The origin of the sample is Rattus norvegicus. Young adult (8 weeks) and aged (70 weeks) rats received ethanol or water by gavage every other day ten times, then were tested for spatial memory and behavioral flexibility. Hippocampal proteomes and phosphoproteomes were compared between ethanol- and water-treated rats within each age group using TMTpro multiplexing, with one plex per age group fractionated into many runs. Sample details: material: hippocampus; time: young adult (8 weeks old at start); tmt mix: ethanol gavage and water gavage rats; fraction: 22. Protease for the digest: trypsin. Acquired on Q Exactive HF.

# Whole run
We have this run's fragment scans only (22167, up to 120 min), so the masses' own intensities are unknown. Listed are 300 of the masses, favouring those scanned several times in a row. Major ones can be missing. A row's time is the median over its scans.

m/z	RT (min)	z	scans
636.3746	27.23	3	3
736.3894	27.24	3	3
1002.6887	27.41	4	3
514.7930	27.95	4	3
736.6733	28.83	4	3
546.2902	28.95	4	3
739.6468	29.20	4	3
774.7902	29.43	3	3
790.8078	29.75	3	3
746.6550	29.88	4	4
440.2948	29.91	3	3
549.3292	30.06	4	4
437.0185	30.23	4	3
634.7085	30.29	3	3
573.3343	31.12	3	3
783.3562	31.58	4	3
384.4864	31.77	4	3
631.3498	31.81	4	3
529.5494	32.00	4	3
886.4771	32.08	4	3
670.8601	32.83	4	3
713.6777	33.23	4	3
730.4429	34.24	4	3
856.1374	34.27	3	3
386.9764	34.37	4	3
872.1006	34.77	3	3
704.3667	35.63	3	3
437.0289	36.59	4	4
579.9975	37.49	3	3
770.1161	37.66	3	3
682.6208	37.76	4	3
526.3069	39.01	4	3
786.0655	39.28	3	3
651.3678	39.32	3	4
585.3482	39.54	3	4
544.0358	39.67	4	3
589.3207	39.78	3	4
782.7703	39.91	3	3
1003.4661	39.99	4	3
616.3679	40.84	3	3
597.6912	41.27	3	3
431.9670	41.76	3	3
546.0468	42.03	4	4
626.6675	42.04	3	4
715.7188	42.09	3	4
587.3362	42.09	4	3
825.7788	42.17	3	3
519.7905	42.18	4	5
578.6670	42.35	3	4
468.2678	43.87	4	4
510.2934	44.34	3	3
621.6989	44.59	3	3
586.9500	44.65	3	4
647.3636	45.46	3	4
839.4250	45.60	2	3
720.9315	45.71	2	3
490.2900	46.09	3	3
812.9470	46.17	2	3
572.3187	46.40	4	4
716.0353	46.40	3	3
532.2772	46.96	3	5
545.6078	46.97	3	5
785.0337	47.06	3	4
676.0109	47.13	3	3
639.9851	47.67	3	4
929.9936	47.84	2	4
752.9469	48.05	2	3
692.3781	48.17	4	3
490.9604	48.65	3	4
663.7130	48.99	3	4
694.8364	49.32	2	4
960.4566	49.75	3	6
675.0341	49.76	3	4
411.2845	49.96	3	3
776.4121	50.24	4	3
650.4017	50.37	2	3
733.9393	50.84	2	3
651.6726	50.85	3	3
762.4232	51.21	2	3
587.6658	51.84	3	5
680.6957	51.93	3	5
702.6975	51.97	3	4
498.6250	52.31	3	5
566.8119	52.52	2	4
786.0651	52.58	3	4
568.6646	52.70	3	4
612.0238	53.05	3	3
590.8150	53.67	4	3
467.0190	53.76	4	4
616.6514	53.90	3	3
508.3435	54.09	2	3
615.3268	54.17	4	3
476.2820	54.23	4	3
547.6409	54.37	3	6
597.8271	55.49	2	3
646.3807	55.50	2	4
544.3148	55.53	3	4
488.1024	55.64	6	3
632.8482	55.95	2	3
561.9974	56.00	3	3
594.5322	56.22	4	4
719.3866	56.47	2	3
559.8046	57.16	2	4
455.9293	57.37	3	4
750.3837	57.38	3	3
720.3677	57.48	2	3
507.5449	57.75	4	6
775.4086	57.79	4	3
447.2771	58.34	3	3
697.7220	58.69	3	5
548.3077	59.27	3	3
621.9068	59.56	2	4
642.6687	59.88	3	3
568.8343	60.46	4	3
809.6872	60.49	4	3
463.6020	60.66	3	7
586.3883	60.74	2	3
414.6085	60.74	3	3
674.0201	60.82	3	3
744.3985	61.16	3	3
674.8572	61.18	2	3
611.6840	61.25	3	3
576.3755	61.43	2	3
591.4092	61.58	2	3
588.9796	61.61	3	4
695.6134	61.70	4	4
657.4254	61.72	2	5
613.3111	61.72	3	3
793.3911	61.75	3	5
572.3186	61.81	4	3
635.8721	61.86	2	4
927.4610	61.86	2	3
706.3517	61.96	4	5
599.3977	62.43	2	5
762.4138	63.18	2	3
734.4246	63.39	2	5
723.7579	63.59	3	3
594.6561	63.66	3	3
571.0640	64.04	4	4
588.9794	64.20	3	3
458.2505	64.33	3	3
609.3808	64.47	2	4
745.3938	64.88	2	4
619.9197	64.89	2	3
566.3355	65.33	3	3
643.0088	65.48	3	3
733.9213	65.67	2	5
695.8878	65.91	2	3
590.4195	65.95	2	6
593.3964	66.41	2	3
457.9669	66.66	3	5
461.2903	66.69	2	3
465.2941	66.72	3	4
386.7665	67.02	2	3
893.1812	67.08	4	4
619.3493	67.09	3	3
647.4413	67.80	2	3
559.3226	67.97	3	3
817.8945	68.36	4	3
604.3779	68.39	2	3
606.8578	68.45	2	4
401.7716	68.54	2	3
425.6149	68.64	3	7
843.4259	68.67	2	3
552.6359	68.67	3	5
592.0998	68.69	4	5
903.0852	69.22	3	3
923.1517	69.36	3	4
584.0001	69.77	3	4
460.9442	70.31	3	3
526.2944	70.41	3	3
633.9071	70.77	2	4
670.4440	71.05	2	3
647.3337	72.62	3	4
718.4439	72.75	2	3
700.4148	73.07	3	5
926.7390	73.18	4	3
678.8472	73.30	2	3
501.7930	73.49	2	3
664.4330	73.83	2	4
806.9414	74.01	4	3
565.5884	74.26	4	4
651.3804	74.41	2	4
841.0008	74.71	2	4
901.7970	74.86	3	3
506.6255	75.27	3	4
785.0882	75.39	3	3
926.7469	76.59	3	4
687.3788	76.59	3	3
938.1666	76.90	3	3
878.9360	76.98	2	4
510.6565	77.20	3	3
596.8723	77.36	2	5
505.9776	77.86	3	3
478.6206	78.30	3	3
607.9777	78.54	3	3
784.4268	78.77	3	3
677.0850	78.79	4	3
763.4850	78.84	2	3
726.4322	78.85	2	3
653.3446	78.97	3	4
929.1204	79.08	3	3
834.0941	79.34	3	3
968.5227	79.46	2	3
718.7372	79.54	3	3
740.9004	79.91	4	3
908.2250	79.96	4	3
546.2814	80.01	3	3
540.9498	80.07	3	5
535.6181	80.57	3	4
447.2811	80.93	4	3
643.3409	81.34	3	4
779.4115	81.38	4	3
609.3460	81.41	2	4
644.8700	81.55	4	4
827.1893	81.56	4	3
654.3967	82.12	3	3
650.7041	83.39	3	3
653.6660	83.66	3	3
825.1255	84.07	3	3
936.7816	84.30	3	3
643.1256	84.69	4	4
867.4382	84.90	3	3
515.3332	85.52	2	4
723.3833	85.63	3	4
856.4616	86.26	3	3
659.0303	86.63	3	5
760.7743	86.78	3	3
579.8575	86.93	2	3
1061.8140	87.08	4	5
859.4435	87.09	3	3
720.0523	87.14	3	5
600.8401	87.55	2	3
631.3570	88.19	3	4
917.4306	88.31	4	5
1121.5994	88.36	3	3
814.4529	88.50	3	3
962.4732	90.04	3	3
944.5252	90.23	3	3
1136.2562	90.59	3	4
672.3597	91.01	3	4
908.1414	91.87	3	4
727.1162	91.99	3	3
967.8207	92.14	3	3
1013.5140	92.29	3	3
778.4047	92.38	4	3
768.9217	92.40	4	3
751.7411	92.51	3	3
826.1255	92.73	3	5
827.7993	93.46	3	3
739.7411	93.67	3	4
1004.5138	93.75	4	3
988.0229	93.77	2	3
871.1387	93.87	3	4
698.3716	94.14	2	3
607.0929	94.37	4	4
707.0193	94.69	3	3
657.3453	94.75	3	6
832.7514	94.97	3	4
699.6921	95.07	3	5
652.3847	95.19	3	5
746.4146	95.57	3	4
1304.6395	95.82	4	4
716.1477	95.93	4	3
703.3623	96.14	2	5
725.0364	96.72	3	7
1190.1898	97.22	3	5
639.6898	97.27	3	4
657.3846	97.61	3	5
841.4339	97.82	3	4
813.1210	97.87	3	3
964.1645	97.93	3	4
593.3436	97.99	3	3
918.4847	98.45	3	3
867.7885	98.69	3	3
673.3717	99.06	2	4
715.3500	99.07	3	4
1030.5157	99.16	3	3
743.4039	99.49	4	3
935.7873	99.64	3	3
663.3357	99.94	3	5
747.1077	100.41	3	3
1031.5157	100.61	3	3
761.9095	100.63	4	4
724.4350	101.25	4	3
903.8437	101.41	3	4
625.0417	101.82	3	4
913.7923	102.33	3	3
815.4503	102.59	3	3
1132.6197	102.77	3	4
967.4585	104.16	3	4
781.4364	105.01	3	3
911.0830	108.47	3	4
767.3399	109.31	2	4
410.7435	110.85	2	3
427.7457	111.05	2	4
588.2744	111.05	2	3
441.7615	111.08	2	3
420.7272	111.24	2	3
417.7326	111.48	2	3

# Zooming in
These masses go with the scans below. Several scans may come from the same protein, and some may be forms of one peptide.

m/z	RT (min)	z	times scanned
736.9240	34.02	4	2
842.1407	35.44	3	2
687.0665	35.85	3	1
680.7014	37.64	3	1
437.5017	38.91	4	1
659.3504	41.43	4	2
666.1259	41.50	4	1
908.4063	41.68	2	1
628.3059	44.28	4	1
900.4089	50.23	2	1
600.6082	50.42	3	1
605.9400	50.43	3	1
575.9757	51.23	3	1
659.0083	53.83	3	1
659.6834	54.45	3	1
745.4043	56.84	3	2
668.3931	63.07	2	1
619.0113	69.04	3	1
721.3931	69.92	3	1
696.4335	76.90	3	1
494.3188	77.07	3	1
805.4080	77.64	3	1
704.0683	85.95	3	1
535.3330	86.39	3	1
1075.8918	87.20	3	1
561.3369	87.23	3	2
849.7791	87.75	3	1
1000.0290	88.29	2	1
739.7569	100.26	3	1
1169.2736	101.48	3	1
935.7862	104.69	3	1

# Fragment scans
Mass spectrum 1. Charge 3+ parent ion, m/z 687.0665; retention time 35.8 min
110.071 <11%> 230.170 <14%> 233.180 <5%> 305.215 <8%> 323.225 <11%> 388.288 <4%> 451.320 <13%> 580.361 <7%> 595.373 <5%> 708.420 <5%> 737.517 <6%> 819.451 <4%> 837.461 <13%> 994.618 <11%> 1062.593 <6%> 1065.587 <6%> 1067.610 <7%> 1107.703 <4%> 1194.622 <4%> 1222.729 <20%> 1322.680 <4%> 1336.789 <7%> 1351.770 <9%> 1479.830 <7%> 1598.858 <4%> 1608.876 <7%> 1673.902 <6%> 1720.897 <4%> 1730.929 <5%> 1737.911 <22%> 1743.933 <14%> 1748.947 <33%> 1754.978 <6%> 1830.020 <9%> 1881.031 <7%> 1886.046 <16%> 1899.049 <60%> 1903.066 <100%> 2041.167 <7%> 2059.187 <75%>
Fragment assignments: y(1) 451.32, y(2) 580.36, y(3) 708.42, y(4) 837.46, y(7) 1194.62, y(8) 1322.68, b(1) 737.52, b(3) 994.62, b(4) 1107.70, b(5) 1222.73, b(6) 1351.77, b(7) 1479.83, b(8) 1608.88, y(4)-H2O 819.45, parent 2059.19, tag ion 305.22
Peptide: [+304.2071]-K[+304.2071]QELDEQEK[+304.2071]
Match probability: 99%
Source protein: Structural maintenance of chromosomes flexible hinge domain containing 1 (Smchd1, A0A8I6GAU4)

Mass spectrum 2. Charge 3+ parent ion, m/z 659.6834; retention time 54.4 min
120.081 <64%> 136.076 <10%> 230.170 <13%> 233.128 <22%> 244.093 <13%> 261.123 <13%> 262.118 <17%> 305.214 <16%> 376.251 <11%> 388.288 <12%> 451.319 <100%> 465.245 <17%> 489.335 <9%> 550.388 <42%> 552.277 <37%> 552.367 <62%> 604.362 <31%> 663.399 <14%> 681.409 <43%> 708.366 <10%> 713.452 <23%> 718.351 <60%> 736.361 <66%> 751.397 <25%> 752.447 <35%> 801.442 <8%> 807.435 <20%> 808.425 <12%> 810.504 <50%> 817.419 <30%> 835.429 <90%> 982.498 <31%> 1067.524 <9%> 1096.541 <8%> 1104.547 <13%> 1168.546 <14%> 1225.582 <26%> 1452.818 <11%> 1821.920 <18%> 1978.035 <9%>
Fragment assignments: y(1) 451.32, y(2) 552.37, y(3) 681.41, y(4) 752.45, b(1) 465.25, b(2) 552.28, b(4) 736.36, b(5) 835.43, b(6) 982.50, b(7) 1096.54, b(8) 1225.58, y(3)-H2O 663.40, b(4)-H2O 718.35, b(5)-H2O 817.42, a(4) 708.37, a(5) 807.44, internal-NE 244.09, internal-FN 262.12, immonium F 120.08, tag ion 305.21
Peptide: [+304.2071]-C[+57.0215]SPSVFNEAETK[+304.2071]
Match probability: 90%
Source protein: Kinesin heavy chain isoform 5C (Kif5c, P56536)

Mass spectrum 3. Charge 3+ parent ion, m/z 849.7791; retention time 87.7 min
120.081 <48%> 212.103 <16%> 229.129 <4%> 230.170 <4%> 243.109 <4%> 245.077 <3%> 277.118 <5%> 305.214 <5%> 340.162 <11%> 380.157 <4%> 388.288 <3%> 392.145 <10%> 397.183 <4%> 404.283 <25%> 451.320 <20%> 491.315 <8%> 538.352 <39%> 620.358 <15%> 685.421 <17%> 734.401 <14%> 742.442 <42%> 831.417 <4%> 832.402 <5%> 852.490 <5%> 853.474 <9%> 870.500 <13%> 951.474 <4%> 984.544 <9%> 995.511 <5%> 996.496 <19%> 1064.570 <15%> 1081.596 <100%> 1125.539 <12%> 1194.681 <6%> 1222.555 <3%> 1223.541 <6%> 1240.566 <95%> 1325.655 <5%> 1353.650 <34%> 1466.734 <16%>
Fragment assignments: y(1) 451.32, y(2) 538.35, y(3) 685.42, y(4) 742.44, y(5) 870.50, y(6) 984.54, y(7) 1081.60, y(8) 1194.68, b(1) 404.28, b(2) 491.32, b(3) 620.36, b(4) 734.40, b(6) 996.50, b(7) 1125.54, b(8) 1240.57, b(9) 1353.65, b(10) 1466.73, y(5)-H2O 852.49, y(5)-NH3 853.47, y(7)-NH3 1064.57, b(5)-H2O 831.42, b(5)-NH3 832.40, b(8)-H2O 1222.56, b(8)-NH3 1223.54, a(9) 1325.66, internal-PN 212.10, internal-NQ 243.11, internal-ED 245.08, internal-FE 277.12, internal-PNQ 340.16, internal-DFE 392.15, internal-PNQG 397.18, immonium F 120.08, tag ion 305.21
Peptide: [+304.2071]-VSENDFEDLLPNQGFSK[+304.2071]
Match probability: 99%
Source protein: Cyclin-G-associated kinase (Gak, P97874)

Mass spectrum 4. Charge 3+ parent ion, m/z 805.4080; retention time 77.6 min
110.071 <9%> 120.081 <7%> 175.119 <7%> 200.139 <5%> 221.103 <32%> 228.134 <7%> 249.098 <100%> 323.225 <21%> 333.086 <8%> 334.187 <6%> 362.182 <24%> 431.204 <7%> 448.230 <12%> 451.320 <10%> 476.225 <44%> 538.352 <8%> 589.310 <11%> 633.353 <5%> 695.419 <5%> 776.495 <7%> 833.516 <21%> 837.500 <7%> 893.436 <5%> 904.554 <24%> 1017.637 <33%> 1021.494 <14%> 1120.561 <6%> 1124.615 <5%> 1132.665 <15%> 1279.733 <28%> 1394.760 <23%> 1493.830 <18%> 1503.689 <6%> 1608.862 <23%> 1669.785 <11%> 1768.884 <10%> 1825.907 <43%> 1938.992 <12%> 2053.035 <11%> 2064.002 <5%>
Fragment assignments: y(1) 175.12, y(7) 695.42, y(14) 1503.69, b(18)^2+ 1120.56, y(17)-H2O 1825.91, immonium H 110.07, immonium F 120.08
Peptide: [+304.2071]-EHINLGC[+57.0215]DVDFDIAGPS[-18.0106]IR
Match probability: 30%
Source protein: Non-selective voltage-gated ion channel VDAC1 (Vdac1, Q9Z2L0), if the peptide is right

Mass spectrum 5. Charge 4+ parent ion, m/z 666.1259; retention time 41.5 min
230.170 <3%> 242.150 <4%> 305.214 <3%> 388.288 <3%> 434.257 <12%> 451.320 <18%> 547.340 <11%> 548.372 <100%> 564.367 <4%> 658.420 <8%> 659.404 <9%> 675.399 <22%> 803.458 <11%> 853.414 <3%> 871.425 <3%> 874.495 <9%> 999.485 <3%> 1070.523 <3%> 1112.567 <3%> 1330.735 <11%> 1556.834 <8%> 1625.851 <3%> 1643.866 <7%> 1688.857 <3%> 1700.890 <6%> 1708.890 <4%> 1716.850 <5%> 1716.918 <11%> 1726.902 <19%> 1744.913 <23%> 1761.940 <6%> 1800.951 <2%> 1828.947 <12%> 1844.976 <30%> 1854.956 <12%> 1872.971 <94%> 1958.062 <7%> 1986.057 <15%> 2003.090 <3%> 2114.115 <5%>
Fragment assignments: y(1) 451.32, y(2) 548.37, b(1) 434.26, b(2) 547.34, b(3) 675.40, b(4) 803.46, b(5) 874.50, b(9) 1330.74, b(11) 1556.83, b(12) 1643.87, b(13) 1744.91, b(14) 1872.97, b(15) 1986.06, b(16) 2114.12, y(3)-H2O 658.42, y(3)-NH3 659.40, b(12)-H2O 1625.85, b(13)-H2O 1726.90, b(14)-H2O 1854.96, a(13) 1716.92, a(14) 1844.98, a(15) 1958.06, internal-LQ 242.15, tag ion 305.21
Peptide: [+304.2071]-ELQQAQTARPESTQIQPK[+304.2071]
Match probability: 99%
Source protein: PIH1 domain-containing protein 1 (Pih1d1, Q4V7F5)

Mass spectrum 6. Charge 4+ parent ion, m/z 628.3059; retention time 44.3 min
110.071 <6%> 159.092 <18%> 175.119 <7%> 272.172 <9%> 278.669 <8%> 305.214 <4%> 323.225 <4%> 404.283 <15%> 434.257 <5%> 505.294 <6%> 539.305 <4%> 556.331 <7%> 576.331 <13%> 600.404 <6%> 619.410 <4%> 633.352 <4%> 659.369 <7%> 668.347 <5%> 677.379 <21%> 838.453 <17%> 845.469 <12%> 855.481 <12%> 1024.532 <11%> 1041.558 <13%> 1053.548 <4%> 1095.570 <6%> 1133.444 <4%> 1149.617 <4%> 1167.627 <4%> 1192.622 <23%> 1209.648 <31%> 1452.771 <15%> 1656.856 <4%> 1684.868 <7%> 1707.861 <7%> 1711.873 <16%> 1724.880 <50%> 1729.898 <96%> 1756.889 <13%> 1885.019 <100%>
Fragment assignments: y(1) 175.12, y(9) 1133.44, b(1) 404.28, b(3) 600.40, immonium H 110.07, tag ion 305.21
Peptide: [+304.2071]-VPVAPC[+57.0215]AQHLDC[+57.0215]DSC[+57.0215]LAHR
Match probability: 60%
Source protein: Plexin-B1 (Plxnb1, D3ZDX5), if the peptide is right

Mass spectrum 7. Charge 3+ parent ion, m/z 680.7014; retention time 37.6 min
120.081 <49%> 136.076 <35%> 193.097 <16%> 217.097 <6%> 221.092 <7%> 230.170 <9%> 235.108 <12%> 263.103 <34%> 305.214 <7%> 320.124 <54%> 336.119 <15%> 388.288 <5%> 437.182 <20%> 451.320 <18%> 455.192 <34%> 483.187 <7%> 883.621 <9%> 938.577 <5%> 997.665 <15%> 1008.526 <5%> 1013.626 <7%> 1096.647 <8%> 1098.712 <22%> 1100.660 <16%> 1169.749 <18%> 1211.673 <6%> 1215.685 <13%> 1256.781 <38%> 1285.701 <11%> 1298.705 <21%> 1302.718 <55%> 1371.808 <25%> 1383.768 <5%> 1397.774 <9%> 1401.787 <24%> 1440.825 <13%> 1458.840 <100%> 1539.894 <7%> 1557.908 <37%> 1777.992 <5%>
Fragment assignments: y(1) 451.32, y(2) 883.62, y(3) 997.67, y(4) 1098.71, y(5) 1169.75, y(6) 1256.78, y(7) 1371.81, y(8) 1458.84, y(9) 1557.91, y(11) 1777.99, b(2) 263.10, b(3) 320.12, b(4) 483.19, y(8)-H2O 1440.83, y(9)-H2O 1539.89, a(2) 235.11, a(4) 455.19, internal-GY-CO 193.10, internal-GY 221.09, internal-DGY 336.12, immonium F 120.08, immonium Y 136.08, tag ion 305.21
Peptide: FDGYVSDSATNK[+304.2071]K[+304.2071]
Match probability: 99%
Source protein: Long-chain fatty acid transport protein 1 (Slc27a1, P97849)

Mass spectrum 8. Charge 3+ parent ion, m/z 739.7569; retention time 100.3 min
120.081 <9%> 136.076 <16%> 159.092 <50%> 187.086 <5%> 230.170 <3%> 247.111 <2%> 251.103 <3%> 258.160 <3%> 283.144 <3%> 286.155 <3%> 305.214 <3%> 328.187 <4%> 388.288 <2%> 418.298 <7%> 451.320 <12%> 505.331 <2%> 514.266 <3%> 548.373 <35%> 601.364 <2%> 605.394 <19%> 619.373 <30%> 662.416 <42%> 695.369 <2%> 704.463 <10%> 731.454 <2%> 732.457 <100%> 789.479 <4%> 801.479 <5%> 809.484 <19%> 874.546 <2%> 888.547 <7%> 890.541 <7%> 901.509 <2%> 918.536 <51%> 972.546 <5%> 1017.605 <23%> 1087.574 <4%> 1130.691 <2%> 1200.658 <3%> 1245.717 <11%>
Fragment assignments: y(1) 451.32, y(2) 548.37, y(3) 605.39, y(4) 662.42, y(5) 809.48, y(6) 972.55, y(7) 1087.57, y(8) 1200.66, b(1) 418.30, b(2) 505.33, b(3) 619.37, b(4) 732.46, b(5) 918.54, b(6) 1017.61, b(7) 1130.69, b(8) 1245.72, b(3)-H2O 601.36, b(5)-NH3 901.51, a(4) 704.46, a(5) 890.54, internal-WV-CO 258.16, internal-WV 286.16, internal-VLD 328.19, internal-WVLD 514.27, immonium F 120.08, immonium Y 136.08, immonium W 159.09, tag ion 305.21
Peptide: [+304.2071]-ISNIWVLDYFGGPK[+304.2071]
Match probability: 99%
Source protein: Cellular repressor of E1A-stimulated genes 1 (Creg1, B2GUX7)

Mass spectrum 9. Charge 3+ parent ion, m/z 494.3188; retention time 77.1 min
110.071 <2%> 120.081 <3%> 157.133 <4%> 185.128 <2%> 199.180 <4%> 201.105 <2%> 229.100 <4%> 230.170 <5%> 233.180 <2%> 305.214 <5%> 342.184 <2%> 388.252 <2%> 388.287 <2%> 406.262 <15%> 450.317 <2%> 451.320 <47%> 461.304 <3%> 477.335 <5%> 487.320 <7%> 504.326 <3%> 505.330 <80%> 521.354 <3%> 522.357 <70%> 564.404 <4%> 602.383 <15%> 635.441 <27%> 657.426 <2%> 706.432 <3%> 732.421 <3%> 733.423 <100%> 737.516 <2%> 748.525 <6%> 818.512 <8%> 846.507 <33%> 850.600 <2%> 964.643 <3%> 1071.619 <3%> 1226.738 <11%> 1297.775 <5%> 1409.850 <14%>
Fragment assignments: y(1) 451.32, y(2) 522.36, y(3) 635.44, y(4) 748.53, b(1) 406.26, b(2) 505.33, b(3) 602.38, b(4) 733.42, b(5) 846.51, b(2)-H2O 487.32, a(2) 477.34, a(5) 818.51, internal-LA-CO 157.13, internal-LA 185.13, internal-PM-CO 201.11, internal-PM 229.10, internal-PML 342.18, tag ion 305.21
Peptide: [+304.2071]-TVPMLLAK[+304.2071]
Match probability: 99%
Source protein: Vacuolar protein sorting 13 homolog A (Vps13a, A0A8I6A4A2)

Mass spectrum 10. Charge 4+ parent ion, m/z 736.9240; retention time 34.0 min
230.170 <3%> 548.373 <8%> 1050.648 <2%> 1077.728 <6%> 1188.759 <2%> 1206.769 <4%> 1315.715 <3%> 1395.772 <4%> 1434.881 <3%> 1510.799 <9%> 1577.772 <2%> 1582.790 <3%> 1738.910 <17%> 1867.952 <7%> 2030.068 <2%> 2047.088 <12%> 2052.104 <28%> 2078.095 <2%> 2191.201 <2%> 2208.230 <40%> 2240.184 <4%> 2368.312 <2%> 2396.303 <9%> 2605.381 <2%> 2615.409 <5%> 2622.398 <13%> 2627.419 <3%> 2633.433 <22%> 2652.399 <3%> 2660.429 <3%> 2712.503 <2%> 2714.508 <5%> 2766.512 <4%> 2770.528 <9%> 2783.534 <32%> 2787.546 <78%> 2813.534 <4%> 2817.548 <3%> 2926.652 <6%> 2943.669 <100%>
Fragment assignments: y(2) 548.37, y(4) 1077.73, y(5) 1206.77, y(7) 1434.88, b(6) 1395.77, b(7) 1510.80, b(9) 1738.91, b(10) 1867.95, y(5)-H2O 1188.76
Peptide: [+304.2071]-K[+304.2071]EEREDDIDEPK[+304.2071]PK[+304.2071]
Match probability: 90%
Source protein: Cell division cycle and apoptosis regulator protein 1 (Ccar1, D4A2P1)

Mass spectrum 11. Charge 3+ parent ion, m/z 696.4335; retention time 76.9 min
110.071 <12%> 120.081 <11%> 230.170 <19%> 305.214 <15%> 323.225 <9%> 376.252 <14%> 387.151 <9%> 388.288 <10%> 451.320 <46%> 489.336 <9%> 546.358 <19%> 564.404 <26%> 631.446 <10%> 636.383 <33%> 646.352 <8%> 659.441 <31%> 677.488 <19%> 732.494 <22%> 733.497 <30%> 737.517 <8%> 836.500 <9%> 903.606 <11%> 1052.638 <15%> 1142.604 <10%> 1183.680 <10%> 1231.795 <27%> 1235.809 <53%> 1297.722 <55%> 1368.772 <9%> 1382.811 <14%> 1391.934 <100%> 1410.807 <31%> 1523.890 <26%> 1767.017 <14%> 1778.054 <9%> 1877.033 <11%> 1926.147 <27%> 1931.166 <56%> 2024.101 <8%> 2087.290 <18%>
Fragment assignments: y(1) 451.32, y(2) 564.40, y(3) 677.49, b(1) 737.52, b(3) 1052.64, b(4) 1183.68, b(5) 1297.72, b(6) 1410.81, b(7) 1523.89, a(6) 1382.81, parent 2087.29, tag ion 305.21
Peptide: [+304.2071]-K[+304.2071]WEMNILIK[+304.2071]
Match probability: 99%
Source protein: Vacuolar protein sorting 13 homolog A (Vps13a, A0A8I6A4A2)

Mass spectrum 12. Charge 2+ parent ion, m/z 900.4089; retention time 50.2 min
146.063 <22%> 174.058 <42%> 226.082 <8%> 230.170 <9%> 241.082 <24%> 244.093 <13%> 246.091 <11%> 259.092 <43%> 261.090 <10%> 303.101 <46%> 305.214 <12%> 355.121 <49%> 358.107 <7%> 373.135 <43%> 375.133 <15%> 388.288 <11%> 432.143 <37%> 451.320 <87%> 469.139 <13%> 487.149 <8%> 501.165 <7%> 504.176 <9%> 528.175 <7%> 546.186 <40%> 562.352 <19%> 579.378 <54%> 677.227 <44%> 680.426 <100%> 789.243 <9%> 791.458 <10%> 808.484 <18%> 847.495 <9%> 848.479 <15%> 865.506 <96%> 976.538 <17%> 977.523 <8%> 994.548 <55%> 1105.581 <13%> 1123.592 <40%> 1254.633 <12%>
Fragment assignments: y(1) 451.32, y(2) 579.38, y(3) 680.43, y(4) 808.48, y(5) 865.51, y(6) 994.55, y(7) 1123.59, y(8) 1254.63, b(1) 174.06, b(2) 303.10, b(3) 432.14, b(4) 546.19, b(5) 677.23, y(2)-NH3 562.35, y(4)-NH3 791.46, y(5)-H2O 847.50, y(5)-NH3 848.48, y(6)-H2O 976.54, y(6)-NH3 977.52, y(7)-H2O 1105.58, b(4)-H2O 528.18, b(6)-NH3 789.24, a(1) 146.06, internal-EN-H2O 226.08, internal-EE-H2O 241.08, internal-EN 244.09, internal-NM 246.09, internal-EE 259.09, internal-ME 261.09, internal-EEN 373.14, internal-ENM 375.13, internal-EENM 504.18, tag ion 305.21
Peptide: [+42.0106]-MEENMEEGQTQK[+304.2071]
Match probability: 99%
Source protein: Neuronal membrane glycoprotein M6-a (Gpm6a, Q812E9)

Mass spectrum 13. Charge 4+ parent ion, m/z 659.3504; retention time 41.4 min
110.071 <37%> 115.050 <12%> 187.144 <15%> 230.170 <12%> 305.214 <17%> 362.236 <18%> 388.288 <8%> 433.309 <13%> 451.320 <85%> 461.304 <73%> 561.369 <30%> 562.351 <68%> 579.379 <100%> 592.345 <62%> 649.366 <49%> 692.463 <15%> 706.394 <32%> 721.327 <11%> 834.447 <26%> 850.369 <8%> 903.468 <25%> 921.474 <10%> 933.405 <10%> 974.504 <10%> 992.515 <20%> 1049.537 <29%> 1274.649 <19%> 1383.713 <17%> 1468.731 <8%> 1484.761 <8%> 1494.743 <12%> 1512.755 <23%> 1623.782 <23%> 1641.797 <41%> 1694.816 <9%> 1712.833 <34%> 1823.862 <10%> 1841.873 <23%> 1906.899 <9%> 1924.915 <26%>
Fragment assignments: y(1) 451.32, y(2) 579.38, y(3) 692.46, b(1) 362.24, b(2) 461.30, b(3) 592.35, b(4) 649.37, b(5) 706.39, b(6) 834.45, b(7) 921.47, b(8) 992.52, b(9) 1049.54, b(11) 1274.65, b(13) 1512.76, b(14) 1641.80, b(15) 1712.83, b(16) 1841.87, y(2)-H2O 561.37, y(2)-NH3 562.35, b(7)-H2O 903.47, b(8)-H2O 974.50, b(13)-H2O 1494.74, b(14)-H2O 1623.78, b(15)-H2O 1694.82, b(16)-H2O 1823.86, b(17)-H2O 1924.92, a(2) 433.31, a(13) 1484.76, internal-GG 115.05, immonium H 110.07, tag ion 305.21
Peptide: [+304.2071]-GVMGGQSAGPQHTEAETIQK[+304.2071]
Match probability: 99%
Source protein: General vesicular transport factor p115 (Uso1, P41542)

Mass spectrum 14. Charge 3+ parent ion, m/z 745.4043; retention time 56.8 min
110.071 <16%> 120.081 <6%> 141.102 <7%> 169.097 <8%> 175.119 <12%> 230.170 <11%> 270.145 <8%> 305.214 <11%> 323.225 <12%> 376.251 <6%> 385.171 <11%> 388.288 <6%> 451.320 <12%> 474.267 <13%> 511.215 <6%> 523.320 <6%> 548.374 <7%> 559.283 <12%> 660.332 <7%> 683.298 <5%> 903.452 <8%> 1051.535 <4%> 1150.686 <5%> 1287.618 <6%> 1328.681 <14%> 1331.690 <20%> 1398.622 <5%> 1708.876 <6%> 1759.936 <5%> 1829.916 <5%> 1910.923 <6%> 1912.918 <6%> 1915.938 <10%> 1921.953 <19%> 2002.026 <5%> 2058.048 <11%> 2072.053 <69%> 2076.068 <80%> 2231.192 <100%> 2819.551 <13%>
Fragment assignments: y(1) 175.12, y(4) 474.27, y(12) 1398.62, tag ion 305.21
Peptide: [+304.2071]-VK[+304.2071]GEEIYSMDEGIR
Match probability: 60%
Source protein: Importin 9 (Ipo9, D4A857), if the peptide is right

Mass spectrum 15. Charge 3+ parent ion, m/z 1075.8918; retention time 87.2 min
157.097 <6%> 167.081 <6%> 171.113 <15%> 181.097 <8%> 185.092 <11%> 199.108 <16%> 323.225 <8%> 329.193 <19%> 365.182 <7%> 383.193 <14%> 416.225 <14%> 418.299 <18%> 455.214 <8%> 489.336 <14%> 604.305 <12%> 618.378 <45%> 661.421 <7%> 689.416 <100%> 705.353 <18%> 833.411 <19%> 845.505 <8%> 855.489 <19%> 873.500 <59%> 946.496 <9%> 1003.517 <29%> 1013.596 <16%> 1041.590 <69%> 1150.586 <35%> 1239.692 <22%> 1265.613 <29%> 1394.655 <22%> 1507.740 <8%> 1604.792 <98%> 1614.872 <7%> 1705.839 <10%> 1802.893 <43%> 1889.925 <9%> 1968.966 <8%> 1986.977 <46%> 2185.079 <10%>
Fragment assignments: y(3) 329.19, y(4) 416.23, y(6) 604.31, y(7) 705.35, y(8) 833.41, y(9) 946.50, y(10) 1003.52, y(11) 1150.59, y(12) 1265.61, y(13) 1394.66, y(14) 1507.74, y(15) 1604.79, y(16) 1705.84, y(17) 1802.89, y(18) 1889.93, y(19) 1986.98, y(21) 2185.08, b(1) 418.30, b(2) 489.34, b(3) 618.38, b(4) 689.42, b(6) 873.50, b(8) 1041.59, b(10) 1239.69, y(19)-H2O 1968.97, b(6)-H2O 855.49, a(4) 661.42, a(6) 845.51, a(8) 1013.60, internal-PS-CO 157.10, internal-PS-H2O 167.08, internal-GL 171.11, internal-PT-H2O 181.10, internal-PS 185.09, internal-PT 199.11, internal-PTPS 383.19, internal-PLED 455.21
Peptide: [+304.2071]-LAEAPSPAPTPSPTPLEDFGLQTSTSPGR
Match probability: 99%
Source protein: Scribble planar cell polarity protein (Scrib, A0ABK0LKA1)

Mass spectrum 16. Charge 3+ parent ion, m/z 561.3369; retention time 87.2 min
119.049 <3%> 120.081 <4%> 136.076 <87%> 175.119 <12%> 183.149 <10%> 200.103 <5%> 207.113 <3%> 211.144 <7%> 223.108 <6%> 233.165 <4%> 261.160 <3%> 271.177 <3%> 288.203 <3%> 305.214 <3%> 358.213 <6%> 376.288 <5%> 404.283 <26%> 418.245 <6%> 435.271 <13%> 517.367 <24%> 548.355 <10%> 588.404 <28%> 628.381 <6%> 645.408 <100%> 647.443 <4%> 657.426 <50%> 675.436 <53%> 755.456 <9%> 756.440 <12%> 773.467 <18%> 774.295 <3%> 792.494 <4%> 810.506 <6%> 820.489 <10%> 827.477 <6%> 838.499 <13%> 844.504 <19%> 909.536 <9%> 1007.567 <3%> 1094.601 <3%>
Fragment assignments: y(1) 175.12, y(2) 288.20, y(3) 435.27, y(4) 548.36, y(5) 645.41, y(6) 773.47, y(7) 844.50, y(8) 1007.57, y(9) 1094.60, b(1) 404.28, b(2) 517.37, b(3) 588.40, b(4) 675.44, b(5) 838.50, b(6) 909.54, y(2)-NH3 271.18, y(3)-NH3 418.25, y(5)-NH3 628.38, y(6)-NH3 756.44, y(7)-NH3 827.48, b(4)-H2O 657.43, b(5)-H2O 820.49, a(1) 376.29, a(4) 647.44, a(5) 810.51, internal-PI-CO 183.15, internal-AQ 200.10, internal-PI 211.14, internal-IF-CO 233.17, internal-IF 261.16, internal-PIF 358.21, immonium F 120.08, immonium Y 136.08, tag ion 305.21
Peptide: [+304.2071]-VLASYAQPIFLR
Match probability: 99%
Source protein: Long-chain fatty acid transport protein 1 (Slc27a1, P97849)

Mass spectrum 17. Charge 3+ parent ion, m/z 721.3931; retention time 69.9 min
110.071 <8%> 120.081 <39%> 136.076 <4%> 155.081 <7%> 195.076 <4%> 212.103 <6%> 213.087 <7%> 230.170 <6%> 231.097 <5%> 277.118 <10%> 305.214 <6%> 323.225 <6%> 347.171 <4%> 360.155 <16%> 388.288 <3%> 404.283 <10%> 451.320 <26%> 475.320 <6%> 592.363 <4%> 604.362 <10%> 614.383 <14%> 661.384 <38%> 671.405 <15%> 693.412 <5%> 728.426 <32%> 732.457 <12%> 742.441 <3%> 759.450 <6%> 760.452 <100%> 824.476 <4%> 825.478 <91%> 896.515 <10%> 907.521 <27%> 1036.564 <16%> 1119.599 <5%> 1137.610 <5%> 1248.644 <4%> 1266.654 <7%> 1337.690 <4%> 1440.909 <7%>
Fragment assignments: y(1) 451.32, y(2) 614.38, y(3) 671.41, y(4) 728.43, y(5) 825.48, y(6) 896.52, b(1) 404.28, b(2) 475.32, b(3) 604.36, b(4) 661.38, b(5) 760.45, b(6) 907.52, b(7) 1036.56, b(8) 1137.61, b(9) 1266.65, b(10) 1337.69, b(5)-H2O 742.44, b(8)-H2O 1119.60, b(9)-H2O 1248.64, a(5) 732.46, internal-PG 155.08, internal-PGG 212.10, internal-ET-H2O 213.09, internal-ET 231.10, internal-FE 277.12, immonium F 120.08, immonium Y 136.08, tag ion 305.21
Peptide: [+304.2071]-VAEGVFETEAPGGYK[+304.2071]
Match probability: 99%
Source protein: Glyoxalase domain-containing protein 4 (Glod4, Q5I0D1)

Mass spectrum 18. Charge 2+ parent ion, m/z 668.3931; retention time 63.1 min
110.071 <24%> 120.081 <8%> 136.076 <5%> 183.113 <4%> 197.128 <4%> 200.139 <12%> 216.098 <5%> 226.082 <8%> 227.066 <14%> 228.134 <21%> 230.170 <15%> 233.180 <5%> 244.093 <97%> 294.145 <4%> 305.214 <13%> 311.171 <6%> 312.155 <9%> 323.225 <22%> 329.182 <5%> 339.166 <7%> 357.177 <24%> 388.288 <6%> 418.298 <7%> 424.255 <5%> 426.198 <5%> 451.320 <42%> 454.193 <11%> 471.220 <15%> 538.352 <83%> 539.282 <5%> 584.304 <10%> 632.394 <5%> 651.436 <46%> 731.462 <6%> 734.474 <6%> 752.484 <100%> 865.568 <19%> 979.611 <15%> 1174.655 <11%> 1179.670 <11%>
Fragment assignments: y(1) 451.32, y(2) 538.35, y(3) 651.44, y(4) 752.48, y(5) 865.57, y(6) 979.61, b(2) 244.09, b(3) 357.18, b(4) 471.22, b(5) 584.30, y(4)-H2O 734.47, b(2)-H2O 226.08, b(2)-NH3 227.07, b(3)-H2O 339.17, b(4)-NH3 454.19, a(2) 216.10, a(3) 329.18, internal-LN-CO 200.14, internal-LN 228.13, tag ion 305.21
Peptide: DQLNITLSK[+304.2071]
Match probability: 99%
Source protein: Vacuolar protein sorting 13 homolog A (Vps13a, A0A8I6A4A2)

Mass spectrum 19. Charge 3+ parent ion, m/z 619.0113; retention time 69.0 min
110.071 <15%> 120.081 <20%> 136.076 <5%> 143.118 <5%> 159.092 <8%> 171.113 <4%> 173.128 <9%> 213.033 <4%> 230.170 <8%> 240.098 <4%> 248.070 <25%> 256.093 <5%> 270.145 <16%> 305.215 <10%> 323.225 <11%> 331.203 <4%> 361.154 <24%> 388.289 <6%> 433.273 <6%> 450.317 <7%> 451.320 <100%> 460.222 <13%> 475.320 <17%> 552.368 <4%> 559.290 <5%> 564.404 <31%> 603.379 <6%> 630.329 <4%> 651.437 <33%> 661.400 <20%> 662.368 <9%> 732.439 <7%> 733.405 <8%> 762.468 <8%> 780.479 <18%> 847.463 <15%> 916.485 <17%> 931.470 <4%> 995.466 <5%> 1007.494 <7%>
Fragment assignments: y(1) 451.32, y(2) 564.40, y(3) 651.44, y(4) 780.48, b(2) 248.07, b(3) 361.15, b(4) 460.22, b(5) 559.29, b(6) 630.33, y(4)-H2O 762.47, internal-VA-CO 143.12, internal-VA 171.11, tag ion 305.22
Peptide: SC[+57.0215]LVVASTSGLESIK[+304.2071]
Match probability: 99%
Source protein: E3 ubiquitin-protein ligase (Ubr1, D5MTG9)

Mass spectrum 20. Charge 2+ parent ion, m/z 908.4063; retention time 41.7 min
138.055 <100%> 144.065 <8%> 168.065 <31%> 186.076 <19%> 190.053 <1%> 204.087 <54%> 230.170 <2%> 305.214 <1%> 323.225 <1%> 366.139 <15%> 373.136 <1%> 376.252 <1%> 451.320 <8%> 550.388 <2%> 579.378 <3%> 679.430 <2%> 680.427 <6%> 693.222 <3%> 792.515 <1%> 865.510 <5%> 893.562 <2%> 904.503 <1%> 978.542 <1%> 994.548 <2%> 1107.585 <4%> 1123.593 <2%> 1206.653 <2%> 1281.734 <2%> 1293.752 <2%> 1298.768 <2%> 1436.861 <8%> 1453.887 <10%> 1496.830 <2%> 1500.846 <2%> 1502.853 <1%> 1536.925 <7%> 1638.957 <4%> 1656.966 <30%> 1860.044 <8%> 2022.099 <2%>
Against scan 12, the neutral mass is about 15.99 Da heavier. The peaks in common include scan 12's y(1), y(2), y(3), y(5), y(6) and y(7). Moved by the same mass: that scan's b(1) to 190.05, b(5) to 693.22.
Fragment assignments: y(1) 451.32, y(2) 579.38, y(3) 680.43, y(5) 865.51, y(6) 994.55, y(7) 1123.59, b(1) 190.05, b(5) 693.22, tag ion 305.21
Peptide: [+42.0106]-M[+15.9949]EENMEEGQTQK[+304.2071]
Match probability: 75%
Alternative assignments: [+42.0106]-MEENM[+15.9949]EEGQTQK[+304.2071] (prob. 10%)
These differ only in where the modification sits.
Source protein: Neuronal membrane glycoprotein M6-a (Gpm6a, Q812E9)

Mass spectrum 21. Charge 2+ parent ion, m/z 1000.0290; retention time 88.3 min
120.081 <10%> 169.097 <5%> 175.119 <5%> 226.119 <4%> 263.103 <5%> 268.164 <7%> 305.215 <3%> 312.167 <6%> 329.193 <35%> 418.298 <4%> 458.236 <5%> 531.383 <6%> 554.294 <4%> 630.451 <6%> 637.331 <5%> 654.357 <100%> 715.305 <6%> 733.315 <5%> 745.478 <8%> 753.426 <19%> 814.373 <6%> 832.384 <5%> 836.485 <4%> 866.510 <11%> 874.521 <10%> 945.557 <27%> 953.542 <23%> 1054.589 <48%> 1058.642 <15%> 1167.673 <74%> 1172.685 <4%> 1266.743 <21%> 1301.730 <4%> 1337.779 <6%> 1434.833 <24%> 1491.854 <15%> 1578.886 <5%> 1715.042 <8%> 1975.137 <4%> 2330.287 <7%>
Fragment assignments: y(1) 175.12, y(3) 329.19, y(4) 458.24, y(6) 654.36, y(7) 753.43, y(8) 866.51, y(9) 953.54, y(10) 1054.59, y(11) 1167.67, y(12) 1266.74, y(13) 1337.78, y(14) 1434.83, y(15) 1491.85, y(16) 1578.89, b(2) 263.10, b(8) 733.32, b(9) 832.38, y(3)-NH3 312.17, y(6)-NH3 637.33, b(8)-H2O 715.31, b(9)-H2O 814.37, internal-PA 169.10, internal-GPA 226.12, internal-PAV 268.16, immonium F 120.08
Peptide: FDTGSGPAVLTSLVPVEPGR
Match probability: 99%
Source protein: Agrin (Agrn, P25304)

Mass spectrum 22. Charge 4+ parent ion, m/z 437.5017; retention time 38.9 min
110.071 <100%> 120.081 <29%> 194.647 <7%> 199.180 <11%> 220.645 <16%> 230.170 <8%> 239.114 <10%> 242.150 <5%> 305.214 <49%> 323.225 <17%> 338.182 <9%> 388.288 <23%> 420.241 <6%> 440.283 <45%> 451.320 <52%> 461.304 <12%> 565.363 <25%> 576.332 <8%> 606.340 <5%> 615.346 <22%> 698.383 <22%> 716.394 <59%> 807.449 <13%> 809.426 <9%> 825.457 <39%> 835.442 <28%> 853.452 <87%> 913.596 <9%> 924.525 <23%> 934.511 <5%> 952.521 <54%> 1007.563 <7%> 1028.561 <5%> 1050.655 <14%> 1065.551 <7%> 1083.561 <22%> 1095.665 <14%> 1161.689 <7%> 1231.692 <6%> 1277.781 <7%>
Fragment assignments: y(1) 451.32, y(2) 565.36, b(2) 615.35, b(3) 716.39, b(4) 853.45, b(5) 952.52, b(6) 1083.56, b(3)-H2O 698.38, b(4)-H2O 835.44, b(5)-H2O 934.51, b(6)-H2O 1065.55, a(1) 440.28, a(4) 825.46, a(5) 924.53, internal-TH 239.11, internal-THV 338.18, immonium H 110.07, immonium F 120.08, tag ion 305.21
Peptide: [+304.2071]-YFTHVMVNK[+304.2071]
Match probability: 99%
Source protein: Vacuolar protein sorting 13 homolog A (Vps13a, A0A8I6A4A2)

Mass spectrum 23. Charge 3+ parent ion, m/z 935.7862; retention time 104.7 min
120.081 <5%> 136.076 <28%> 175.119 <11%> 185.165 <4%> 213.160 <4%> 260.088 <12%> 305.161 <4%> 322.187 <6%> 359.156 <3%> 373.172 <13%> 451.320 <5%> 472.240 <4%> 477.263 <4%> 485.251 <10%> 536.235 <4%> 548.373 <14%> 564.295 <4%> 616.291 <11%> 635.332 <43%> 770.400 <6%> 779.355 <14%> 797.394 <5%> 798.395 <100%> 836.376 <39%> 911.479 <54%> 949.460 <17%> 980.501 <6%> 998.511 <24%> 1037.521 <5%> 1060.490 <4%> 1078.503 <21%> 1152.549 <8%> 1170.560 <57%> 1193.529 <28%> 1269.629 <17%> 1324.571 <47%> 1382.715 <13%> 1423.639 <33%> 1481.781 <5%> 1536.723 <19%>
Fragment assignments: y(1) 175.12, y(2) 322.19, y(3) 485.25, y(4) 616.29, y(5) 779.36, y(6) 836.38, y(7) 949.46, y(8) 1078.50, y(9) 1193.53, y(10) 1324.57, y(11) 1423.64, y(12) 1536.72, b(2) 477.26, b(3) 564.30, b(4) 635.33, b(5) 798.40, b(6) 911.48, b(7) 998.51, b(9) 1170.56, b(10) 1269.63, b(11) 1382.72, b(12) 1481.78, y(2)-NH3 305.16, y(8)-H2O 1060.49, b(7)-H2O 980.50, b(8)-H2O 1037.52, b(9)-H2O 1152.55, a(5) 770.40, internal-VL-CO 185.17, internal-VL 213.16, internal-SGD 260.09, internal-SGDV 359.16, internal-LSGD 373.17, immonium F 120.08, immonium Y 136.08
Peptide: [+304.2071]-GDSAYLSGDVLVMDELGYMYFR
Match probability: 99%
Source protein: Long-chain fatty acid transport protein 1 (Slc27a1, P97849)

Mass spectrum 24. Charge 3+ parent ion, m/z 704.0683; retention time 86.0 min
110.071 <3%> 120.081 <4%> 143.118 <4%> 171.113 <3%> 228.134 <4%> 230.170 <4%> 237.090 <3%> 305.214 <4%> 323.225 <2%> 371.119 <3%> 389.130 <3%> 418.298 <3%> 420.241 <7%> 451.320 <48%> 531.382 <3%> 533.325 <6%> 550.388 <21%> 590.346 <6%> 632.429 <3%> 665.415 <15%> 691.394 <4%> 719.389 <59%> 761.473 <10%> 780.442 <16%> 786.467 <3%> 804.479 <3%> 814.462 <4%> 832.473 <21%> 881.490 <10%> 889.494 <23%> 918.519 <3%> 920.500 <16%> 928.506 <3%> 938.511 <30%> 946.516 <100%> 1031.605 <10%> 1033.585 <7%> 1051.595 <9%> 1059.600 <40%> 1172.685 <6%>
Fragment assignments: y(1) 451.32, y(2) 550.39, y(3) 665.42, y(4) 780.44, y(5) 881.49, y(6) 938.51, y(7) 1051.60, b(1) 420.24, b(2) 533.33, b(3) 590.35, b(4) 719.39, b(5) 832.47, b(6) 889.49, b(7) 946.52, b(8) 1059.60, b(9) 1172.69, y(6)-H2O 920.50, y(7)-H2O 1033.59, b(5)-H2O 814.46, b(7)-H2O 928.51, a(4) 691.39, a(5) 804.48, a(7) 918.52, a(8) 1031.61, internal-LG-CO 143.12, internal-LG 171.11, internal-IGG 228.13, internal-GTN[+0.9840]D 389.13, tag ion 305.21
Peptide: [+304.2071]-DLGEIGGIIGTN[+0.9840]DVK[+304.2071]
Match probability: 99%
Source protein: Kinesin heavy chain isoform 5C (Kif5c, P56536)

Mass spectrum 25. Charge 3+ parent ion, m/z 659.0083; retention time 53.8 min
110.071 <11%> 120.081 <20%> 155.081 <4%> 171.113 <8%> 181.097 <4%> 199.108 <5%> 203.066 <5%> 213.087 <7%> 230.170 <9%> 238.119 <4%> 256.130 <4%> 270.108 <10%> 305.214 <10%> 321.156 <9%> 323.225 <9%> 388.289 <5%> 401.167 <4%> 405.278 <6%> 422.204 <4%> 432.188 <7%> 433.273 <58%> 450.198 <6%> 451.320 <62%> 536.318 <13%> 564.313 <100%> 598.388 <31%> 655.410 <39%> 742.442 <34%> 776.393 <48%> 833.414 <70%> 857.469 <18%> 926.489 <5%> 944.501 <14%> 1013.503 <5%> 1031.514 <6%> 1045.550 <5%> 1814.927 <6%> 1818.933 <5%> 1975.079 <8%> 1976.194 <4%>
Fragment assignments: y(1) 451.32, y(2) 598.39, y(3) 655.41, y(4) 742.44, y(5) 857.47, y(6) 944.50, y(7) 1045.55, b(1) 433.27, b(2) 564.31, b(4) 776.39, b(5) 833.41, b(7) 1031.51, y(6)-H2O 926.49, b(7)-H2O 1013.50, a(1) 405.28, a(2) 536.32, internal-GP 155.08, internal-PT-CO 171.11, internal-PT-H2O 181.10, internal-PT 199.11, internal-SD 203.07, internal-PD 213.09, internal-GPT-H2O 238.12, internal-GPT 256.13, internal-PDG 270.11, internal-PTSD 401.17, immonium F 120.08, tag ion 305.21
Peptide: [+304.2071]-QMPDGPTSDSGFK[+304.2071]
Match probability: 99%
Source protein: Importin 9 (Ipo9, D4A857)

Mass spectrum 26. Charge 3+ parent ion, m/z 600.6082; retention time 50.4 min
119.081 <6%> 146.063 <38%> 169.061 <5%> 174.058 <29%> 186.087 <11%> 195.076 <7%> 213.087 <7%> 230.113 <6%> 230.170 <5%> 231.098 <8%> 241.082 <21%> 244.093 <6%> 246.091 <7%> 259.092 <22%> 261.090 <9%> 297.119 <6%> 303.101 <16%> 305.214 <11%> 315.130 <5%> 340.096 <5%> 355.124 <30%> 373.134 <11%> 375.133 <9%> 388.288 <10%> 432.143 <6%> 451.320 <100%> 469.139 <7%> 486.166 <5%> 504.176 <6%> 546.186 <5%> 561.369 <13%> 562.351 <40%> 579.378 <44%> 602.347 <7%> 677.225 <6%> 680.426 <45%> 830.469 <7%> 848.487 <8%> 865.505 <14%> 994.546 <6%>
Same neutral mass as scan 12, in a different charge state and at about the same time. Recurring here: scan 12's b(3), b(4), b(5), y(1), y(2), y(3), y(5) and y(6).
Fragment assignments: y(1) 451.32, y(2) 579.38, y(3) 680.43, y(5) 865.51, y(6) 994.55, b(1) 174.06, b(2) 303.10, b(3) 432.14, b(4) 546.19, b(5) 677.23, y(2)-H2O 561.37, y(2)-NH3 562.35, y(5)-NH3 848.49, a(1) 146.06, internal-GQ 186.09, internal-QT 230.11, internal-EE-CO 231.10, internal-EE-H2O 241.08, internal-EN 244.09, internal-NM 246.09, internal-EE 259.09, internal-ME 261.09, internal-EGQ-H2O 297.12, internal-EGQ 315.13, internal-EEN-H2O 355.12, internal-EEN 373.13, internal-ENM 375.13, internal-EENM 504.18, tag ion 305.21
Peptide: [+42.0106]-MEENMEEGQTQK[+304.2071]
Match probability: 99%
Source protein: Neuronal membrane glycoprotein M6-a (Gpm6a, Q812E9)

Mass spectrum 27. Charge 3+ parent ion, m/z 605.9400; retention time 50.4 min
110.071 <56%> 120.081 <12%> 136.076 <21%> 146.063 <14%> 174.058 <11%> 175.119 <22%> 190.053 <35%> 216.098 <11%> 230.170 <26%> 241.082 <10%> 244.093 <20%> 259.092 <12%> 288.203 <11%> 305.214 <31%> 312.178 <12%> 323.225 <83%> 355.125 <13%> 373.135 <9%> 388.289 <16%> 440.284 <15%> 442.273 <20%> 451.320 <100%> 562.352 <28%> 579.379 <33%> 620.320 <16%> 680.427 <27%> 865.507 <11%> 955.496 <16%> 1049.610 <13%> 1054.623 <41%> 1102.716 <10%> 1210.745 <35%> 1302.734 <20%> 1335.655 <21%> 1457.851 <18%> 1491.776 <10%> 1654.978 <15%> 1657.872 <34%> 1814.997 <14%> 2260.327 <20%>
Against scan 12, this peptide measures about 15.99 Da heavier. The peaks in common include that scan's b(1), y(1), y(2), y(3) and y(5).
Fragment assignments: y(1) 451.32, y(2) 579.38, y(3) 680.43, y(5) 865.51, b(1) 174.06, y(2)-NH3 562.35, a(1) 146.06, internal-EEN-H2O 355.13, internal-EEN 373.14, tag ion 305.21
Peptide: [+42.0106]-MEENM[+15.9949]EEGQTQK[+304.2071]
Match probability: 60%
Alternative assignments: [+42.0106]-M[+15.9949]EENMEEGQTQK[+304.2071] (prob. 30%)
These differ only in where the modification sits.
Source protein: Neuronal membrane glycoprotein M6-a (Gpm6a, Q812E9)

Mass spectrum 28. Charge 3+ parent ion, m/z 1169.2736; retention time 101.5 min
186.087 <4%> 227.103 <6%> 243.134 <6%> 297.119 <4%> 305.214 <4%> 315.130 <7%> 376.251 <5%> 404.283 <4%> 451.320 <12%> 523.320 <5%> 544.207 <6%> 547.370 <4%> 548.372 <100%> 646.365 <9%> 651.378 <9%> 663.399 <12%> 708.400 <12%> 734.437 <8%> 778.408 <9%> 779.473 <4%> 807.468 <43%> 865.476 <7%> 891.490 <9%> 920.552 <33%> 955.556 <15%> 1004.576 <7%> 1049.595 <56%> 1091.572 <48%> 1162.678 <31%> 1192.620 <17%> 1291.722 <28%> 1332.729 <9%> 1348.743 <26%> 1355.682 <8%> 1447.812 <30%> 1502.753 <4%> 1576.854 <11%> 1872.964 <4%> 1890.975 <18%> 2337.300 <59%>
Fragment assignments: y(1) 451.32, y(2) 548.37, y(3) 663.40, y(4) 734.44, y(5) 865.48, y(7) 1091.57, y(8) 1192.62, y(9) 1355.68, y(10) 1502.75, b(1) 376.25, b(2) 523.32, b(3) 651.38, b(4) 708.40, b(5) 807.47, b(6) 920.55, b(7) 1049.60, b(8) 1162.68, b(9) 1291.72, b(10) 1348.74, b(11) 1447.81, b(12) 1576.85, b(15) 1890.98, a(5) 779.47, internal-QG 186.09, internal-PE 227.10, internal-LE 243.13, internal-EGQ-H2O 297.12, internal-EGQ 315.13, internal-PEMAD 544.21, tag ion 305.21
Peptide: [+304.2071]-AFQGVLELEGVEGQELFYTPEMADPK[+304.2071]
Match probability: 99%
Source protein: Agrin (Agrn, P25304)

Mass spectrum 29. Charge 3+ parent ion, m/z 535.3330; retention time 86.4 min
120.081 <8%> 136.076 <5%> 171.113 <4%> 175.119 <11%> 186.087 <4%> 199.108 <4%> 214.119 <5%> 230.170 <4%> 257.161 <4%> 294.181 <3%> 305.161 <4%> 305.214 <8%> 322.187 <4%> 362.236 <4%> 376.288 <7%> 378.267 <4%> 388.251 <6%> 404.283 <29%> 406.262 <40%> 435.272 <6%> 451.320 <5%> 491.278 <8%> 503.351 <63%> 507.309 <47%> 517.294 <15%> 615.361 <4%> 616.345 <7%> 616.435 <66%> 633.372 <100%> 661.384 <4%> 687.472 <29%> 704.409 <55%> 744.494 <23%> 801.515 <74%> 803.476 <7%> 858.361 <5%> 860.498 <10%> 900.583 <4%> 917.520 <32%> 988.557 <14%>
Fragment assignments: y(1) 175.12, y(2) 322.19, y(3) 435.27, y(5) 633.37, y(6) 704.41, y(7) 803.48, y(8) 860.50, y(9) 917.52, y(10) 988.56, b(1) 404.28, b(2) 503.35, b(3) 616.44, b(4) 687.47, b(5) 744.49, b(6) 801.52, b(7) 900.58, y(2)-NH3 305.16, y(5)-H2O 615.36, y(5)-NH3 616.35, a(1) 376.29, internal-VA 171.11, internal-AGG 186.09, internal-PT 199.11, internal-GGV 214.12, immonium F 120.08, tag ion 305.21
Peptide: [+304.2071]-VVLAGGVAPTLFR
Match probability: 99%
Source protein: FERM domain containing kindlin 3 (Fermt3, B2GVB9)

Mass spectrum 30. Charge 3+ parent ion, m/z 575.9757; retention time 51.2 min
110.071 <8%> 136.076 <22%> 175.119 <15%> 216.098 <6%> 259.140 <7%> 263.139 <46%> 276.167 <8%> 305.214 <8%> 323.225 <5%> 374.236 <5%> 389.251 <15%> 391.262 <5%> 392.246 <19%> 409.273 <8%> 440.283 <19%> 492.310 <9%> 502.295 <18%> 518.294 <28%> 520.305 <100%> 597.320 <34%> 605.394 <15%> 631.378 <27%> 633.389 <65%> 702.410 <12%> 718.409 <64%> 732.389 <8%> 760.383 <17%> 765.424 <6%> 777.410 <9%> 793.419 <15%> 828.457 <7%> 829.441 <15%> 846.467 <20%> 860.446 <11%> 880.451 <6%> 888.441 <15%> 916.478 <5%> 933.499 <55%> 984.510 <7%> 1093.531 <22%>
Fragment assignments: y(1) 175.12, y(2) 276.17, y(3) 389.25, y(4) 518.29, y(5) 631.38, y(6) 718.41, y(7) 846.47, y(8) 933.50, y(9) 1093.53, b(1) 392.25, b(2) 520.31, b(3) 633.39, b(4) 793.42, b(5) 880.45, y(2)-NH3 259.14, y(7)-H2O 828.46, y(7)-NH3 829.44, y(8)-NH3 916.48, b(2)-H2O 502.30, a(2) 492.31, a(3) 605.39, a(4) 765.42, internal-SQ 216.10, tag ion 305.21
Peptide: [+304.2071]-SQLC[+57.0215]SQSLEITR
Match probability: 99%
Source protein: General vesicular transport factor p115 (Uso1, P41542)

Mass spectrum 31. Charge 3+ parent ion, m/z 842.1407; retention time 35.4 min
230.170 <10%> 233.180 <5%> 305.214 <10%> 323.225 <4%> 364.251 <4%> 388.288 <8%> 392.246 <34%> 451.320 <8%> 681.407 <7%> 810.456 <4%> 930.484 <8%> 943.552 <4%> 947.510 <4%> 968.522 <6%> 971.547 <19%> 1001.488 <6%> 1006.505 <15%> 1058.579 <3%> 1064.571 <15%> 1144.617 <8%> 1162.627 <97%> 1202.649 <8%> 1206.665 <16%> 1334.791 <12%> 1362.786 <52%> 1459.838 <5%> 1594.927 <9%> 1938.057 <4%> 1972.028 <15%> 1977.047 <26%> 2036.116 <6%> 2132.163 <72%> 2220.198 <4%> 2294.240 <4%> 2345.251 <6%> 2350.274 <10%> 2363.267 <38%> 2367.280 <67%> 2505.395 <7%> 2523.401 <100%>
Fragment assignments: y(1) 451.32, y(3) 681.41, y(4) 810.46, y(6) 968.52, y(8) 1162.63, y(9) 1594.93, y(13) 2036.12, b(1) 392.25, b(6) 930.48, b(7) 1362.79, b(8) 1459.84, y(8)-H2O 1144.62, y(14)-NH3^2+ 1058.58, a(1) 364.25, a(7) 1334.79, internal-PPSQEK[+304.2071] 971.55, tag ion 305.21
Peptide: [+304.2071]-SPPSQEK[+304.2071]PPGTETEK[+304.2071]
Match probability: 99%
Source protein: Transmembrane protein 186 (Tmem186, Q4KLZ1)

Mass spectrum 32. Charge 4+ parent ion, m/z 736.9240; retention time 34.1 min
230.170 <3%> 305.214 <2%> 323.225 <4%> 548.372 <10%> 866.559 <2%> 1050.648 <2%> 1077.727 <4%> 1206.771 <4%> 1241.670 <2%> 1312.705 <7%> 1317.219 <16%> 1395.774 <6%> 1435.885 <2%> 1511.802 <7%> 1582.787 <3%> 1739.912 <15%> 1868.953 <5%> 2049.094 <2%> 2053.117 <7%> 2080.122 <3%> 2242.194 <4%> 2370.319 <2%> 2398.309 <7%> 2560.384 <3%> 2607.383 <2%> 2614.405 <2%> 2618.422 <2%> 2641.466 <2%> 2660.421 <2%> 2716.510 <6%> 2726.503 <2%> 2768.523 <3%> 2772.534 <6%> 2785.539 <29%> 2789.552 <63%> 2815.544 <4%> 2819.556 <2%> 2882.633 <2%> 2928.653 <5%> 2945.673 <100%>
The same precursor as scan 10 and at about the same time. The peaks in common include that scan's b(6), y(2), y(4) and y(5).
Fragment assignments: y(2) 548.37, y(4) 1077.73, y(5) 1206.77, b(2) 866.56, b(6) 1395.77, tag ion 305.21
Peptide: [+304.2071]-K[+304.2071]EEREDDIDEPK[+304.2071]PK[+304.2071]
Match probability: 90%
Source protein: Cell division cycle and apoptosis regulator protein 1 (Ccar1, D4A2P1)

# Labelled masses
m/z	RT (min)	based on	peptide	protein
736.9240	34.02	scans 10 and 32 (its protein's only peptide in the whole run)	[+304.2071]-K[+304.2071]EEREDDIDEPK[+304.2071]PK[+304.2071]	Ccar1 (rests on one peptide)
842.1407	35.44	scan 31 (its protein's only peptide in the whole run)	[+304.2071]-SPPSQEK[+304.2071]PPGTETEK[+304.2071]	Tmem186 (rests on one peptide)
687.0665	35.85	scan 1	[+304.2071]-K[+304.2071]QELDEQEK[+304.2071]	Smchd1
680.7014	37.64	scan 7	FDGYVSDSATNK[+304.2071]K[+304.2071]	Slc27a1
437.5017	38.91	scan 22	[+304.2071]-YFTHVMVNK[+304.2071]	Vps13a
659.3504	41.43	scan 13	[+304.2071]-GVMGGQSAGPQHTEAETIQK[+304.2071]	Uso1
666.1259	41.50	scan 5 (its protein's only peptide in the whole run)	[+304.2071]-ELQQAQTARPESTQIQPK[+304.2071]	Pih1d1 (rests on one peptide)
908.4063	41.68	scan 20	[+42.0106]-M[+15.9949]EENMEEGQTQK[+304.2071] (site uncertain)	Gpm6a
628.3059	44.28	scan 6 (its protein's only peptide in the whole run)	[+304.2071]-VPVAPC[+57.0215]AQHLDC[+57.0215]DSC[+57.0215]LAHR (uncertain)	Plxnb1, if the peptide is right (rests on one peptide)
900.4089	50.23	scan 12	[+42.0106]-MEENMEEGQTQK[+304.2071]	Gpm6a
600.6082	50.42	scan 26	[+42.0106]-MEENMEEGQTQK[+304.2071]	Gpm6a
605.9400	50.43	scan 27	[+42.0106]-MEENM[+15.9949]EEGQTQK[+304.2071] (site uncertain)	Gpm6a
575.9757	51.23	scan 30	[+304.2071]-SQLC[+57.0215]SQSLEITR	Uso1
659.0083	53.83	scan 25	[+304.2071]-QMPDGPTSDSGFK[+304.2071]	Ipo9
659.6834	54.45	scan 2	[+304.2071]-C[+57.0215]SPSVFNEAETK[+304.2071]	Kif5c
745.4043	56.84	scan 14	[+304.2071]-VK[+304.2071]GEEIYSMDEGIR (uncertain)	Ipo9, if the peptide is right
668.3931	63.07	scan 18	DQLNITLSK[+304.2071]	Vps13a
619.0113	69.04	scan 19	SC[+57.0215]LVVASTSGLESIK[+304.2071]	Ubr1
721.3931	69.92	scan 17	[+304.2071]-VAEGVFETEAPGGYK[+304.2071]	Glod4
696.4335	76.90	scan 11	[+304.2071]-K[+304.2071]WEMNILIK[+304.2071]	Vps13a
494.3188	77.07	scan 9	[+304.2071]-TVPMLLAK[+304.2071]	Vps13a
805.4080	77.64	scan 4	[+304.2071]-EHINLGC[+57.0215]DVDFDIAGPS[-18.0106]IR (only a guess)	Vdac1, if the peptide is right
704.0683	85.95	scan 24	[+304.2071]-DLGEIGGIIGTN[+0.9840]DVK[+304.2071]	Kif5c
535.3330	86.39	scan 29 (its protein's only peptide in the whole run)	[+304.2071]-VVLAGGVAPTLFR	Fermt3 (rests on one peptide)
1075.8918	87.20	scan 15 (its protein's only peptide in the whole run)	[+304.2071]-LAEAPSPAPTPSPTPLEDFGLQTSTSPGR	Scrib (rests on one peptide)
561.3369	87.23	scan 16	[+304.2071]-VLASYAQPIFLR	Slc27a1
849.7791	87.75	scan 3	[+304.2071]-VSENDFEDLLPNQGFSK[+304.2071]	Gak
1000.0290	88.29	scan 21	FDTGSGPAVLTSLVPVEPGR	Agrn
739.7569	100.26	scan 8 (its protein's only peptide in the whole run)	[+304.2071]-ISNIWVLDYFGGPK[+304.2071]	Creg1 (rests on one peptide)
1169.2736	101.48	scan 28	[+304.2071]-AFQGVLELEGVEGQELFYTPEMADPK[+304.2071]	Agrn
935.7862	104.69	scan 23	[+304.2071]-GDSAYLSGDVLVMDELGYMYFR	Slc27a1

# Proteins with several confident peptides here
- Scans 2 and 24: 2 peptides of Kinesin heavy chain isoform 5C (Kif5c, P56536). These scans cover residues 304-315 and 556-570 of its 955 residues.
- Scans 7, 16 and 23: 3 peptides of Long-chain fatty acid transport protein 1 (Slc27a1, P97849). These scans cover residues 463-475, 484-505 and 575-586 of its 646 residues.
- Scans 9, 11, 18 and 22: 4 peptides of Vacuolar protein sorting 13 homolog A (Vps13a, A0A8I6A4A2). These scans cover residues 1544-1552, 1734-1741, 1832-1840 and 3068-3076 of its 3167 residues.
- Scans 13 and 30: 2 peptides of General vesicular transport factor p115 (Uso1, P41542). These scans cover residues 6-25 and 799-810 of its 959 residues.
- Scans 21 and 28: 2 peptides of Agrin (Agrn, P25304). These scans cover residues 1026-1051 and 1325-1344 of its 1959 residues.